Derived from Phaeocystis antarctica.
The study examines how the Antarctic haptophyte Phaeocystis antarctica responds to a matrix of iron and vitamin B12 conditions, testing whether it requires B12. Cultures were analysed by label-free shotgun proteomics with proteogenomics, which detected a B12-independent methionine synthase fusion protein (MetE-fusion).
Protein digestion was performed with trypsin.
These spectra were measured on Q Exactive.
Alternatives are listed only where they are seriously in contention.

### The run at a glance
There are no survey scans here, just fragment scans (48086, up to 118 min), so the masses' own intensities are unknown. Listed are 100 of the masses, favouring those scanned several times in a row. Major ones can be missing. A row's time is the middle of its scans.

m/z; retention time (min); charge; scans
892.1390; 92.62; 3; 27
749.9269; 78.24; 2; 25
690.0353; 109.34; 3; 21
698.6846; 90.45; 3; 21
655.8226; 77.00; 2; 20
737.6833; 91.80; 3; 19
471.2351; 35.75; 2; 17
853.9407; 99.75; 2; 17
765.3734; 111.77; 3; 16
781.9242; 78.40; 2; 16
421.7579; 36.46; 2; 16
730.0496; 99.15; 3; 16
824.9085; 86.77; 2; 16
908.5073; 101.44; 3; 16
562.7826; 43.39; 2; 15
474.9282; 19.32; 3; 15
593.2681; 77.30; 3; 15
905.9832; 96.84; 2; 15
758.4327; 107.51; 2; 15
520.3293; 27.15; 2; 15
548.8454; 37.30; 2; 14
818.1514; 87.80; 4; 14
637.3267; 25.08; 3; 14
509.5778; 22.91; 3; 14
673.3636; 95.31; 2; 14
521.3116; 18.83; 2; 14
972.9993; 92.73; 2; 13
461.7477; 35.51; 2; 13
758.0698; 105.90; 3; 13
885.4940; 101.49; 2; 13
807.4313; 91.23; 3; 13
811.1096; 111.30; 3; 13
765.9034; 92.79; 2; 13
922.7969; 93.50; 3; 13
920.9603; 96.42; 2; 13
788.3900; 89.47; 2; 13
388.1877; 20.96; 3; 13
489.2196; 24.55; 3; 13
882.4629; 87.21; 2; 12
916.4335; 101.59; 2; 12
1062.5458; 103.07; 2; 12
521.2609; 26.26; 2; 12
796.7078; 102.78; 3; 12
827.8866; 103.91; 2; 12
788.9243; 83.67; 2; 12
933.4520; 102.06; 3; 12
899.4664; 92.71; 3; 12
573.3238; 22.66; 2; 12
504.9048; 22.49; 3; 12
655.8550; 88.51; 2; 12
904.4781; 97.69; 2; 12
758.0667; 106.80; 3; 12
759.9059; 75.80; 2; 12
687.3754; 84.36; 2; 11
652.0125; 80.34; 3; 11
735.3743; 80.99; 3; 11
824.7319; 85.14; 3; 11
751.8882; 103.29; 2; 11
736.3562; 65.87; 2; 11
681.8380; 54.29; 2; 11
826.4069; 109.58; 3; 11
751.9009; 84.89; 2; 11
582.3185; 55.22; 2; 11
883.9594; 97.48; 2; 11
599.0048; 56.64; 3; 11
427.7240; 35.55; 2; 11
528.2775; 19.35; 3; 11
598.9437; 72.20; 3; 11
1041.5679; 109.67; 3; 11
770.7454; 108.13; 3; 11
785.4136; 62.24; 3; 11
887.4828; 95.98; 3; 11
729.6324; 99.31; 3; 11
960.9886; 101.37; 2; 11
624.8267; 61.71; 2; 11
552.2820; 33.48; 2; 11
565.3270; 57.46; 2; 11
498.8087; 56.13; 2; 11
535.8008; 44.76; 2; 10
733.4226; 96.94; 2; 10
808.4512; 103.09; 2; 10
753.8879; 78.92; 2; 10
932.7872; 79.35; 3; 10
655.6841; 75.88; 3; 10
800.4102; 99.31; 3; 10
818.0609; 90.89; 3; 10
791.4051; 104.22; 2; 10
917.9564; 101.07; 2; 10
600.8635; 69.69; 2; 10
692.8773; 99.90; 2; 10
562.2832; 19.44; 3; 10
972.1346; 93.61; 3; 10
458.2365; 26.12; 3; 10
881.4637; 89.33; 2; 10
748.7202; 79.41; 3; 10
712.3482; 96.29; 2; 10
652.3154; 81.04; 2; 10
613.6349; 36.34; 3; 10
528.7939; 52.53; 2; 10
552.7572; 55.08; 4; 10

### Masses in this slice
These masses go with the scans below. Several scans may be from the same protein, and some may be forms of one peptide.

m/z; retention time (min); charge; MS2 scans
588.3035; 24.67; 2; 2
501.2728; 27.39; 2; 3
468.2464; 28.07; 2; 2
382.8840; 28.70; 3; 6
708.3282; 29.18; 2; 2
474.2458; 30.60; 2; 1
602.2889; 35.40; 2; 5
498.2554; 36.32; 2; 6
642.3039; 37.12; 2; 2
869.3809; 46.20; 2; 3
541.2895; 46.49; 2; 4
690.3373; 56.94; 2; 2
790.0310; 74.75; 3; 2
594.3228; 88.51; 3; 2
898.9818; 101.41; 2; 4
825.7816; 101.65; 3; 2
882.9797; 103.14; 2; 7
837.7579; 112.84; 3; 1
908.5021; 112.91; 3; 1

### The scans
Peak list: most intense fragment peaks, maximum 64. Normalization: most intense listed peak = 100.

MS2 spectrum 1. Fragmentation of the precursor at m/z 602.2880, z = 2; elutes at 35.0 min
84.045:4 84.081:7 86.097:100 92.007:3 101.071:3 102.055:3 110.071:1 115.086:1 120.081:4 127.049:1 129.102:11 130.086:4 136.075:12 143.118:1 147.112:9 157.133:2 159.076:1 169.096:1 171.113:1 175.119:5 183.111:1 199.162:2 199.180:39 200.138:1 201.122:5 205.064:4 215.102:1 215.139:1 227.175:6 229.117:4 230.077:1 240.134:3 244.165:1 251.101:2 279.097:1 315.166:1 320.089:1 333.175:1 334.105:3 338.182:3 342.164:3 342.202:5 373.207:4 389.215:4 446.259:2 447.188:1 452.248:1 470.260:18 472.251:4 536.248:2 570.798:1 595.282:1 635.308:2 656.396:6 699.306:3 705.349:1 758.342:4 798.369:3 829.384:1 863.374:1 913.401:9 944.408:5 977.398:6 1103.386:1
Suggested sequence: GSIDAYQEYR picked at isotope +2 (favoured)
Ions assigned: 175.119 (y1), 338.182 (y2), 595.282 (y4), 758.342 (y5), 829.384 (y6), 944.408 (y7), 127.049 (b2-H2O), 240.134 (b3-H2O), 84.045 (imm. E-H2O), 86.097 (imm. L/I), 101.071 (imm. Q), 102.055 (imm. E), 136.075 (imm. Y)

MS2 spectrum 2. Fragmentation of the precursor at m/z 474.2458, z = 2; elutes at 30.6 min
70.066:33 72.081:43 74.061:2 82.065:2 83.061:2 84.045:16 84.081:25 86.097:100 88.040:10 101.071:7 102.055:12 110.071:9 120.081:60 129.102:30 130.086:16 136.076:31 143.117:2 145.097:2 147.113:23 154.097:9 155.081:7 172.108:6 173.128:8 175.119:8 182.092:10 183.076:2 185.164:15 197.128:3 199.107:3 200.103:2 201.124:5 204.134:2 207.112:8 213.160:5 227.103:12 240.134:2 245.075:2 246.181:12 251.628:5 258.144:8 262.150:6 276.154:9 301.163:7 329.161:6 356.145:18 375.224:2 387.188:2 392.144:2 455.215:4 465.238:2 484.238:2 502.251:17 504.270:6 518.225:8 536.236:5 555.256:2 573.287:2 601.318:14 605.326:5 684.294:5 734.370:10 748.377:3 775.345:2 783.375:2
Suggested sequence: QAFPEEVK (secure)
Ions assigned: 147.113 (y1), 246.181 (y2), 375.224 (y3), 504.270 (y4), 601.318 (y5), 301.163 (y5++), 200.103 (b2), 129.102 (y1-H2O), 130.086 (y1-NH3), 182.092 (b2-H2O), 183.076 (b2-NH3), 329.161 (b3-H2O), 555.256 (b5-H2O), 684.294 (b6-H2O), 101.071 (a1), 172.108 (a2), 465.238 (p-H2O++), 356.145 (internal PEE), 455.215 (internal PEEV), 70.066 (imm. P), 72.081 (imm. V), 84.045 (imm. E-H2O), 84.081 (imm. K-NH3), 102.055 (imm. E), 120.081 (imm. F)

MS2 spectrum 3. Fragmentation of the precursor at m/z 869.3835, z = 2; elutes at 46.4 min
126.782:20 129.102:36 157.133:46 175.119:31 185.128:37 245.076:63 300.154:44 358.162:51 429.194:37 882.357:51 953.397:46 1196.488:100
Suggested sequence: ALDELDQADDYGEQR (secure)
Ions assigned: 175.119 (y1), 882.357 (y7), 953.397 (y8), 1196.488 (y10), 185.128 (b2), 300.154 (b3), 429.194 (b4), 157.133 (a2), 245.076 (internal DE), 358.162 (internal LDE)

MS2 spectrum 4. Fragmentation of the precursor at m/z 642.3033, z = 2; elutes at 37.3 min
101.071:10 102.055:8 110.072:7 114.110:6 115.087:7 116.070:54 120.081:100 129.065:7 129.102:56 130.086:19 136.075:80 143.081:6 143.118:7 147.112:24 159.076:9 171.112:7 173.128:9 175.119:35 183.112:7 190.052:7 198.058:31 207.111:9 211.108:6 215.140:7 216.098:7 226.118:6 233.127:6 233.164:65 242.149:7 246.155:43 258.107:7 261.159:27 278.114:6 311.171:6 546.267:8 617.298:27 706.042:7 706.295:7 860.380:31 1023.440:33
Suggested sequence: FLYNEANADAR (secure)
Ions assigned: 175.119 (y1), 246.155 (y2), 546.267 (y5), 617.298 (y6), 860.380 (y8), 1023.440 (y9), 261.159 (b2), 233.164 (a2), 258.107 (internal ADA), 278.114 (internal YN), 102.055 (imm. E), 120.081 (imm. F), 136.075 (imm. Y)

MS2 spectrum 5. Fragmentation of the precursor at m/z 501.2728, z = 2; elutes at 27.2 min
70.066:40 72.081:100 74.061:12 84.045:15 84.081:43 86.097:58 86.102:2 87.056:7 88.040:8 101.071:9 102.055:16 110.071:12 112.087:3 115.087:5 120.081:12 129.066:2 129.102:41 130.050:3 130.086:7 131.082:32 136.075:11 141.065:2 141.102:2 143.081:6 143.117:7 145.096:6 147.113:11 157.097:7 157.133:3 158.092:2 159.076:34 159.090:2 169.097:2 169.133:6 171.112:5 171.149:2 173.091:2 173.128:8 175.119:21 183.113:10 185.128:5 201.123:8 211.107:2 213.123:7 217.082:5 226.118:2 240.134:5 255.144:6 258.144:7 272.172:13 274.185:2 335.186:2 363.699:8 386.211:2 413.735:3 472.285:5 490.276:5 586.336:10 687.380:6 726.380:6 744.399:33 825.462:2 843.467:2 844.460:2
Suggested sequence: SAVGTNSLPR (secure)
Ions assigned: 175.119 (y1), 272.172 (y2), 472.285 (y4), 586.336 (y5), 687.380 (y6), 744.399 (y7), 843.467 (y8), 159.076 (b2), 258.144 (b3), 158.092 (y1-NH3), 255.144 (y2-NH3), 335.186 (y6-H2O++), 363.699 (y7-H2O++), 825.462 (y8-H2O), 141.065 (b2-H2O), 240.134 (b3-H2O), 131.082 (a2), 129.102 (internal VG-CO), 143.117 (internal AV-CO), 157.097 (internal VG), 171.112 (internal AV), 173.128 (internal SL-CO), 183.113 (internal SL-H2O), 201.123 (internal SL), 70.066 (imm. P), 72.081 (imm. V), 74.061 (imm. T), 86.097 (imm. L/I), 87.056 (imm. N), 112.087 (imm. R-NH3)

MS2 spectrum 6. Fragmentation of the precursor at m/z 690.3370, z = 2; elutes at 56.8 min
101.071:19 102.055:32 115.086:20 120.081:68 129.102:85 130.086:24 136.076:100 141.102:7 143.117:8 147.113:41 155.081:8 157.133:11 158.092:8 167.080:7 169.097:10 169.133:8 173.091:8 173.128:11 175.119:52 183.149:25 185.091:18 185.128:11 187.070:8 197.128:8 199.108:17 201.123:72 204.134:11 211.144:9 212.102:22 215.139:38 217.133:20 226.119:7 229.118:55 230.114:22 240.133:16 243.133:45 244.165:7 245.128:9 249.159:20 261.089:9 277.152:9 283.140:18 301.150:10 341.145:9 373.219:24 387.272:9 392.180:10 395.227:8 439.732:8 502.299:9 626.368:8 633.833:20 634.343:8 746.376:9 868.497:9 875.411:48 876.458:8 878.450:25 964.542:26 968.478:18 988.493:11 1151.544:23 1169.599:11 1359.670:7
Suggested sequence: VEYLEEDDIVR (secure)
Ions assigned: 175.119 (y1), 387.272 (y3), 502.299 (y4), 875.411 (y7), 988.493 (y8), 229.118 (b2), 392.180 (b3), 158.092 (y1-NH3), 201.123 (a2), 102.055 (imm. E), 136.076 (imm. Y)

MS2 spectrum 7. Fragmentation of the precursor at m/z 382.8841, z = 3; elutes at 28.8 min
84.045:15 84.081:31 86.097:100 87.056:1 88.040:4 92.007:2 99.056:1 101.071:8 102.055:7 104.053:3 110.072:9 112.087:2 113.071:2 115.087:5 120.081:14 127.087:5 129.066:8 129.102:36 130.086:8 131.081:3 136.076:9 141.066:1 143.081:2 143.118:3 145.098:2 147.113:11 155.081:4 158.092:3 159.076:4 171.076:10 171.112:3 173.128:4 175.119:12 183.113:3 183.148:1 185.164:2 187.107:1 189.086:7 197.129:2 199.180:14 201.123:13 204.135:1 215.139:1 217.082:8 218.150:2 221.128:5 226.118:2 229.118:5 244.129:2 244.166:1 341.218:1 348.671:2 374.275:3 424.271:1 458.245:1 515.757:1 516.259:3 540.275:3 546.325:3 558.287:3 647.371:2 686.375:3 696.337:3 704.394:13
Suggested sequence: TDLIGTGDKVK (secure)
Ions assigned: 147.113 (y1), 374.275 (y3), 546.325 (y5), 647.371 (y6), 704.394 (y7), 217.082 (b2), 129.102 (y1-H2O), 130.086 (y1-NH3), 686.375 (y7-H2O), 189.086 (a2), 84.081 (imm. K-NH3), 86.097 (imm. L/I), 88.040 (imm. D)

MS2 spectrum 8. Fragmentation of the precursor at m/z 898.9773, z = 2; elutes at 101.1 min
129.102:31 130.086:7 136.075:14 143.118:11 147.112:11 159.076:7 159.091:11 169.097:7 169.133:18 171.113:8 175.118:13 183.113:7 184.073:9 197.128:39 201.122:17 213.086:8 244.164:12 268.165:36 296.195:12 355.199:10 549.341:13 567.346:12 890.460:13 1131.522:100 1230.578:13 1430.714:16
Suggested sequence: VPVASLVPDALSDW[Dioxidation]APK (outside chance)
Ions assigned: 147.112 (y1), 244.164 (y2), 1131.522 (y10), 1230.578 (y11), 1430.714 (y13), 197.128 (b2), 296.195 (b3), 567.346 (b6), 129.102 (y1-H2O), 130.086 (y1-NH3), 549.341 (b6-H2O), 169.133 (a2), 890.460 (p-NH3++), 143.118 (internal VA-CO), 159.076 (internal AS), 169.097 (internal AP), 171.113 (internal VA), 183.113 (internal SL-H2O), 201.122 (internal SL), 213.086 (internal PD), 268.165 (internal PVA), 159.091 (imm. W)

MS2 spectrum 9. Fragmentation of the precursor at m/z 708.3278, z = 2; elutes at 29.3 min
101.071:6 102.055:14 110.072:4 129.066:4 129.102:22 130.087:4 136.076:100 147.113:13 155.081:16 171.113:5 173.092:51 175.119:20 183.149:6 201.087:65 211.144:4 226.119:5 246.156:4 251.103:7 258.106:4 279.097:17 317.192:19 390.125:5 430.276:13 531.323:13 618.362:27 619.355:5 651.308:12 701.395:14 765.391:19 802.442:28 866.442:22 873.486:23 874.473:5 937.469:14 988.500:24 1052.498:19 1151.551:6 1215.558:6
Suggested sequence: AEYDATM[Oxidation]STIAAR (secure)
Ions assigned: 175.119 (y1), 246.156 (y2), 317.192 (y3), 430.276 (y4), 531.323 (y5), 618.362 (y6), 765.391 (y7), 866.442 (y8), 937.469 (y9), 1052.498 (y10), 1215.558 (y11), 201.087 (b2), 701.395 (y7-CH4SO), 802.442 (y8-CH4SO), 988.500 (y10-CH4SO), 173.092 (a2), 251.103 (internal YD-CO), 279.097 (internal YD), 102.055 (imm. E), 136.076 (imm. Y)

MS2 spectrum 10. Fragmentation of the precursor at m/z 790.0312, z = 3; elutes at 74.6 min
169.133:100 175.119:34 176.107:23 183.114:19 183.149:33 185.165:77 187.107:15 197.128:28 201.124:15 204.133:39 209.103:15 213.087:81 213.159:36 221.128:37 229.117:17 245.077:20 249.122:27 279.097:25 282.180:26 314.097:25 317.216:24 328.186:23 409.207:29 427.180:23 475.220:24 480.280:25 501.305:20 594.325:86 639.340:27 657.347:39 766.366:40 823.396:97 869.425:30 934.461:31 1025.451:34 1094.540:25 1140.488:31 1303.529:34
Suggested sequence: VLDESLPDPVYDSDGGDGGYLGK (secure)
Ions assigned: 204.133 (y2), 317.216 (y3), 480.280 (y4), 594.325 (y6), 766.366 (y8), 823.396 (y9), 1025.451 (y11), 1140.488 (y12), 1303.529 (y13), 213.159 (b2), 328.186 (b3), 657.347 (b6), 869.425 (b8), 187.107 (y2-NH3), 639.340 (b6-H2O), 185.165 (a2), 169.133 (internal PV-CO), 183.114 (internal SL-H2O), 197.128 (internal PV), 201.124 (internal SL), 213.087 (internal PD), 229.117 (internal LD), 245.077 (internal DE), 279.097 (internal YD), 409.207 (internal PDPV), 475.220 (internal DPVY)

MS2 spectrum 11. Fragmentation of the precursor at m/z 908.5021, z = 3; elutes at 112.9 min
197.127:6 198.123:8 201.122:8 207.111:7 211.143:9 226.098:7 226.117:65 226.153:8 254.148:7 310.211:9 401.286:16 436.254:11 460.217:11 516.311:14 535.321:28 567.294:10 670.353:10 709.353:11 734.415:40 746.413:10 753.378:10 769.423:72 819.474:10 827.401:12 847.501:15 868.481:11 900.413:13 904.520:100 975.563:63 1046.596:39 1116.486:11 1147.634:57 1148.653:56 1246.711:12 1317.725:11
Suggested sequence: YAPQPLVVQGPGAGAAVTAAGIFADLIR (probable)
Ions assigned: 401.286 (y3), 516.311 (y4), 734.415 (y6), 847.501 (y7), 904.520 (y8), 975.563 (y9), 1046.596 (y10), 1147.634 (y11), 1246.711 (y12), 460.217 (b4), 670.353 (b6), 769.423 (b7), 868.481 (b8), 207.111 (a2), 198.123 (internal PQ-CO), 201.122 (internal VT), 211.143 (internal PL), 226.117 (internal PQ), 310.211 (internal PLV), 436.254 (internal PQPL), 535.321 (internal PQPLV)

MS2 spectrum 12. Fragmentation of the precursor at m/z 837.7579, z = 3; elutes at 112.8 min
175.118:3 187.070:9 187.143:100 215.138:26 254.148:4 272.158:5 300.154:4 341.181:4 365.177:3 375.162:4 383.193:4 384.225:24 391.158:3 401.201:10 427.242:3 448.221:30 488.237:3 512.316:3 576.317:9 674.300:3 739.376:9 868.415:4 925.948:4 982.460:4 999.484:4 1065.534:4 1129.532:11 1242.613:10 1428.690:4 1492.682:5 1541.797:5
Suggested sequence: TIEGIFSGTLSYLFNEYKPGM[Oxidation]K (secure)
Ions assigned: 448.221 (y4), 576.317 (y5), 739.376 (y6), 868.415 (y7), 982.460 (y8), 1129.532 (y9), 1242.613 (y10), 925.948 (y16++), 999.484 (y17++), 215.138 (b2), 401.201 (b4), 384.225 (y4-CH4SO), 512.316 (y5-CH4SO), 1065.534 (y9-CH4SO), 1541.797 (y13-CH4SO), 383.193 (b4-H2O), 187.143 (a2), 187.070 (internal EG), 254.148 (internal GTL-H2O), 272.158 (internal GTL), 300.154 (internal IEG), 391.158 (internal FNE)

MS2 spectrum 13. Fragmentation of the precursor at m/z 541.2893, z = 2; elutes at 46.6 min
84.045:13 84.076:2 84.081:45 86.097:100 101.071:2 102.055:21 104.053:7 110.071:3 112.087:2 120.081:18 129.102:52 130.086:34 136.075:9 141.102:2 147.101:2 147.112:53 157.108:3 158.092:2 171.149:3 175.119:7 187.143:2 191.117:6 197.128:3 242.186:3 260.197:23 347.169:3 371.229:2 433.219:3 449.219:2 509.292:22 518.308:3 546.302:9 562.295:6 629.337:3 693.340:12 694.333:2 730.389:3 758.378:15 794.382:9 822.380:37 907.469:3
Suggested sequence: no reliable match

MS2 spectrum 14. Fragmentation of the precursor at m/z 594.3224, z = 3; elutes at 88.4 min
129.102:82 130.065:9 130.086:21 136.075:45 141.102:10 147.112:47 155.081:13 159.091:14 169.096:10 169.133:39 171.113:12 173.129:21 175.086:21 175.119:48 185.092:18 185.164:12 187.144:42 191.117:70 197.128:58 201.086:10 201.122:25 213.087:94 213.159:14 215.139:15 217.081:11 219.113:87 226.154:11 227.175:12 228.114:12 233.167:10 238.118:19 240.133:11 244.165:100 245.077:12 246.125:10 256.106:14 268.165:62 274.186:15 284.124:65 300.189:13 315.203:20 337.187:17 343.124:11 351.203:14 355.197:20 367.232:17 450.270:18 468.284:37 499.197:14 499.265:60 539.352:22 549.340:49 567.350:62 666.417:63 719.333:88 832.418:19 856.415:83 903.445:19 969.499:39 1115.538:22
Suggested sequence: VPVASLVPDALSDW[Oxidation]APK (favoured)
Ions assigned: 147.112 (y1), 244.165 (y2), 315.203 (y3), 719.333 (y6), 832.418 (y7), 1115.538 (y10), 197.128 (b2), 367.232 (b4), 567.350 (b6), 666.417 (b7), 129.102 (y1-H2O), 130.086 (y1-NH3), 226.154 (y2-H2O), 499.265 (y4-H2O), 549.340 (b6-H2O), 169.133 (a2), 539.352 (a6), 268.165 (internal PVA), 284.124 (internal PDA), 300.189 (internal SLV), 355.197 (internal PVAS), 468.284 (internal PVASL), 159.091 (imm. W)

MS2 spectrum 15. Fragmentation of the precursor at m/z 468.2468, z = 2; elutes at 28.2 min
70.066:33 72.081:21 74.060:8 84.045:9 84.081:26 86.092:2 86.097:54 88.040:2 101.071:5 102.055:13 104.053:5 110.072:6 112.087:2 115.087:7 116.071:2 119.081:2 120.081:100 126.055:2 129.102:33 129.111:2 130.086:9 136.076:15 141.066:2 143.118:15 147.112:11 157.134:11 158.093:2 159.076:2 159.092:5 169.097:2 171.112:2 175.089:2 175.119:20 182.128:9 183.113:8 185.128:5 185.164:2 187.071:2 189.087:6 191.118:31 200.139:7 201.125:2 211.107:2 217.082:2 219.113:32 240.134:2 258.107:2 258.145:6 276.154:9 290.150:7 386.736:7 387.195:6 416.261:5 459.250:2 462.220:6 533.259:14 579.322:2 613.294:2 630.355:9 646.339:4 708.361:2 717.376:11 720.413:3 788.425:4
Suggested sequence: FAAIAGEEK (secure)
Ions assigned: 147.112 (y1), 276.154 (y2), 462.220 (y4), 533.259 (y5), 646.339 (y6), 717.376 (y7), 788.425 (y8), 219.113 (b2), 290.150 (b3), 129.102 (y1-H2O), 130.086 (y1-NH3), 258.145 (y2-H2O), 191.118 (a2), 157.134 (internal AI-CO), 159.076 (internal GE-CO), 185.128 (internal AI), 187.071 (internal GE), 258.107 (internal AGE), 84.045 (imm. E-H2O), 84.081 (imm. K-NH3), 86.097 (imm. L/I), 102.055 (imm. E), 120.081 (imm. F)

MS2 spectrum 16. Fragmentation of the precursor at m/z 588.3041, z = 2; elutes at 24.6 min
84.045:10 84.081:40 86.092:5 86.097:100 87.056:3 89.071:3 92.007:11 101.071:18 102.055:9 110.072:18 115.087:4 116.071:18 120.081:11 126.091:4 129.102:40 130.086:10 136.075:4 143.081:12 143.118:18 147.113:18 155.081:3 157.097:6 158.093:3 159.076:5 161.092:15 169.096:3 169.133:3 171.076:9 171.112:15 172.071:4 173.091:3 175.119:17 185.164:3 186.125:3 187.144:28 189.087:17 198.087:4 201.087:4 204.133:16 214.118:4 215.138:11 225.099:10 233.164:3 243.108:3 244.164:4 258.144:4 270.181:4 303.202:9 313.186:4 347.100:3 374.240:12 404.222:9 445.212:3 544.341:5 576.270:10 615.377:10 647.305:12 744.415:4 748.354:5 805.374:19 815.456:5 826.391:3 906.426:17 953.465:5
Suggested sequence: VGITGTAGDASAR (secure)
Ions assigned: 175.119 (y1), 404.222 (y4), 576.270 (y6), 647.305 (y7), 748.354 (y8), 805.374 (y9), 906.426 (y10), 157.097 (b2), 270.181 (b3), 158.093 (y1-NH3), 445.212 (y10-NH3++), 129.102 (a2), 86.097 (imm. L/I)
Looks chimeric with: STGNAEAAVAVGK (2+), giving 147.113 (y1), 189.087 (b2), 204.133 (y2), 303.202 (y3), 374.240 (y4), 544.341 (y6), 615.377 (y7), 815.456 (y9)

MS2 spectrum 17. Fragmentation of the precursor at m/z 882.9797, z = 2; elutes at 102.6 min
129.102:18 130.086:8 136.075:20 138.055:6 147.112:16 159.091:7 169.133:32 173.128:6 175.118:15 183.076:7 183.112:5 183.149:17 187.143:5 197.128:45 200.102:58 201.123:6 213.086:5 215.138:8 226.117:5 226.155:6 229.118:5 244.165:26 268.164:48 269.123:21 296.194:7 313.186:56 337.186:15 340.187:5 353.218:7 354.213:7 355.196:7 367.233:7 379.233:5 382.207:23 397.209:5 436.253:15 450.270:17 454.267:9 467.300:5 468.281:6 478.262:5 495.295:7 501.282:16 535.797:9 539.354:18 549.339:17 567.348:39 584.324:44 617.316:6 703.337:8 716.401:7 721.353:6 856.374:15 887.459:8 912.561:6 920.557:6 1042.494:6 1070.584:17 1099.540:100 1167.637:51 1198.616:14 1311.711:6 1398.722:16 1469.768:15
Suggested sequence: VPVASLVPDALSDWAPK (secure)
Ions assigned: 147.112 (y1), 244.165 (y2), 501.282 (y4), 703.337 (y6), 887.459 (y8), 1099.540 (y10), 1198.616 (y11), 1311.711 (y12), 1398.722 (y13), 1469.768 (y14), 197.128 (b2), 296.194 (b3), 367.233 (b4), 454.267 (b5), 567.348 (b6), 129.102 (y1-H2O), 130.086 (y1-NH3), 226.155 (y2-H2O), 436.253 (b5-H2O), 549.339 (b6-H2O), 169.133 (a2), 539.354 (a6), 268.164 (internal PVA), 355.196 (internal PVAS), 397.209 (internal PDAL), 468.281 (internal PVASL), 159.091 (imm. W)
Looks chimeric with: AQLIPGNILPLESMPPGTVVNQVEK (3+), giving 200.102 (b2), 313.186 (b3), 920.557 (b9), 1070.584 (y10), 1167.637 (y11)

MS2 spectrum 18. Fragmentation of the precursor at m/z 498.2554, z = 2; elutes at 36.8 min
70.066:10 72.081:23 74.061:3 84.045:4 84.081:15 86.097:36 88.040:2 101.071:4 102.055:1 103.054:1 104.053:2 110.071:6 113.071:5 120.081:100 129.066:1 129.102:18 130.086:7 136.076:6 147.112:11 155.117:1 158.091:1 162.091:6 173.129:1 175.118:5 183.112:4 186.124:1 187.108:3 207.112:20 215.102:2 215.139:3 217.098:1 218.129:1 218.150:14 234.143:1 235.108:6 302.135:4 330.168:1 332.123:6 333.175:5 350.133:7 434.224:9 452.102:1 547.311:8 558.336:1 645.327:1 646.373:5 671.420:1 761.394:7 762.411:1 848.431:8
Suggested sequence: FSDVITDAK (secure)
Ions assigned: 147.112 (y1), 218.150 (y2), 333.175 (y3), 434.224 (y4), 547.311 (y5), 646.373 (y6), 761.394 (y7), 848.431 (y8), 235.108 (b2), 350.133 (b3), 129.102 (y1-H2O), 130.086 (y1-NH3), 217.098 (b2-H2O), 332.123 (b3-H2O), 645.327 (b6-H2O), 207.112 (a2), 187.108 (internal DV-CO), 215.102 (internal DV), 215.139 (internal IT), 302.135 (internal SDV), 330.168 (internal ITD), 72.081 (imm. V), 74.061 (imm. T), 84.081 (imm. K-NH3), 86.097 (imm. L/I), 88.040 (imm. D), 120.081 (imm. F)

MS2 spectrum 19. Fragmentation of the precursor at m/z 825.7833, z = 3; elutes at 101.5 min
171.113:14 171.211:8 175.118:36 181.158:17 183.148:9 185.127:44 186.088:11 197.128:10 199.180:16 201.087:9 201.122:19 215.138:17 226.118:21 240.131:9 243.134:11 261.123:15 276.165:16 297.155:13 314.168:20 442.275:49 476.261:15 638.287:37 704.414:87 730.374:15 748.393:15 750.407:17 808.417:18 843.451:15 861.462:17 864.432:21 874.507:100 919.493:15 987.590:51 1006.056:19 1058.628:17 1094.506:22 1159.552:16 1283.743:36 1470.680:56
Suggested sequence: IAELGYTLPSM[Oxidation]PQALGLYVPAVR (secure)
Ions assigned: 175.118 (y1), 442.275 (y4), 704.414 (y6), 874.507 (y8), 987.590 (y9), 1058.628 (y10), 1283.743 (y12), 185.127 (b2), 314.168 (b3), 748.393 (b7), 861.462 (b8), 750.407 (y14-H2O++), 730.374 (b7-H2O), 843.451 (b8-H2O), 171.113 (internal LG), 197.128 (internal VP), 201.087 (internal AE), 215.138 (internal TL), 226.118 (internal PQ), 243.134 (internal EL), 297.155 (internal PQA)

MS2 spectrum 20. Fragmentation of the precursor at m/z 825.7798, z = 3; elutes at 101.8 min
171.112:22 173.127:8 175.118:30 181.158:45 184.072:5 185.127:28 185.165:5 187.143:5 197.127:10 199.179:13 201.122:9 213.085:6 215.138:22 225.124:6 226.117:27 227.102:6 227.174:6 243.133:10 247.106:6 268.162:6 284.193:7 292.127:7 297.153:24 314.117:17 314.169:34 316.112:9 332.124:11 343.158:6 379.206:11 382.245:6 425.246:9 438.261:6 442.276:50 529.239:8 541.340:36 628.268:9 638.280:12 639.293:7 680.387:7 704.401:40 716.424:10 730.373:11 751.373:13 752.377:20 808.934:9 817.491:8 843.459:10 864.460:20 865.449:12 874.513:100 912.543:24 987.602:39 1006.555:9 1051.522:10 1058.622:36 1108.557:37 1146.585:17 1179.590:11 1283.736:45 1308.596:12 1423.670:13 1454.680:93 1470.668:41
Same precursor as scan 19 and at about the same time. Shared peaks include scan 19's b3, y1, y4, y6, y8, y9, y10 and y12.
Suggested sequence: IAELGYTLPSM[Oxidation]PQALGLYVPAVR (secure)
Ions assigned: 175.118 (y1), 442.276 (y4), 541.340 (y5), 704.401 (y6), 817.491 (y7), 874.513 (y8), 987.602 (y9), 1058.622 (y10), 1283.736 (y12), 864.460 (y16++), 185.127 (b2), 314.169 (b3), 425.246 (y4-NH3), 730.373 (b7-H2O), 843.459 (b8-H2O), 268.162 (internal VPA), 284.193 (internal LGL), 297.153 (internal PQA), 314.117 (internal PSM[Oxidation]-H2O), 332.124 (internal PSM[Oxidation]), 628.268 (internal PSM[Oxidation]PQA)

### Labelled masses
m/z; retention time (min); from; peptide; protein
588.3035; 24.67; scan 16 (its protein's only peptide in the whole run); VGITGTAGDASAR; RING-type E3 ubiquitin transferase (A0A7S0HCS4) (rests on one peptide)
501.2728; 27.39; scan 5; SAVGTNSLPR; Endoribonuclease L-PSP/chorismate mutase-like domain-containing protein (A0A7S0HC06)
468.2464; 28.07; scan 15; FAAIAGEEK; 50S ribosomal protein L10 (A0A7S0HIH1)
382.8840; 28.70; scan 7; TDLIGTGDKVK; Homoserine dehydrogenase (A0A7S0HGW6)
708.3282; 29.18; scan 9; AEYDATM[Oxidation]STIAAR; Aspartate/glutamate/uridylate kinase domain-containing protein (A0A7S0EQS7)
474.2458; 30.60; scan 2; QAFPEEVK; 50S ribosomal protein L10 (A0A7S0HIH1)
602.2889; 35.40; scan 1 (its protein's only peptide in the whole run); GSIDAYQEYR picked at isotope +2 (uncertain); V-type proton ATPase subunit (A0A7S0DV04), if the peptide is right (rests on one peptide)
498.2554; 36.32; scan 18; FSDVITDAK; Homoserine dehydrogenase (A0A7S0HGW6)
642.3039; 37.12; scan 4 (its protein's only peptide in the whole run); FLYNEANADAR; Uncharacterized protein (A0A7S0I5K9) (rests on one peptide)
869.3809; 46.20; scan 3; ALDELDQADDYGEQR; Uncharacterized protein (A0A7S0I1L3)
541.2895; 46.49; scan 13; unknown; -
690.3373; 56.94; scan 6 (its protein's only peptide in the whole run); VEYLEEDDIVR; ubiquitinyl hydrolase 1 (A0A7S0EGK3) (rests on one peptide)
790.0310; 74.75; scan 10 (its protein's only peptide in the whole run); VLDESLPDPVYDSDGGDGGYLGK; Uncharacterized protein (A0A7S0I4K4) (rests on one peptide)
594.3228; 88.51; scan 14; VPVASLVPDALSDW[Oxidation]APK (uncertain); Homoserine dehydrogenase (A0A7S0HGW6), if the peptide is right
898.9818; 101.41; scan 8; VPVASLVPDALSDW[Dioxidation]APK (only a guess); Homoserine dehydrogenase (A0A7S0HGW6), if the peptide is right
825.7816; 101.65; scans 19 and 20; IAELGYTLPSM[Oxidation]PQALGLYVPAVR; Endoribonuclease L-PSP/chorismate mutase-like domain-containing protein (A0A7S0HC06)
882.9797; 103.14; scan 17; VPVASLVPDALSDWAPK; Homoserine dehydrogenase (A0A7S0HGW6)
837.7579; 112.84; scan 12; TIEGIFSGTLSYLFNEYKPGM[Oxidation]K; Homoserine dehydrogenase (A0A7S0HGW6)
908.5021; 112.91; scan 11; YAPQPLVVQGPGAGAAVTAAGIFADLIR; Homoserine dehydrogenase (A0A7S0HGW6)

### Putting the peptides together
- Scans 2 and 15: 2 peptides of 50S ribosomal protein L10 (PANT1444_LOCUS6068, A0A7S0HIH1). These scans cover residues 98-105 and 126-134 of its 256 residues.
- Scans 5, 19 and 20: 2 peptides of Endoribonuclease L-PSP/chorismate mutase-like domain-containing protein (PANT1444_LOCUS2886, A0A7S0HC06). These scans cover residues 32-54 and 158-167 of its 181 residues.
- Scans 7, 11, 12, 17 and 18: 5 peptides of Homoserine dehydrogenase (PANT1444_LOCUS6602, A0A7S0HGW6). These scans cover residues 221-262, 300-316 and 393-420 of its 425 residues. Scans 8 and 14 may belong here too.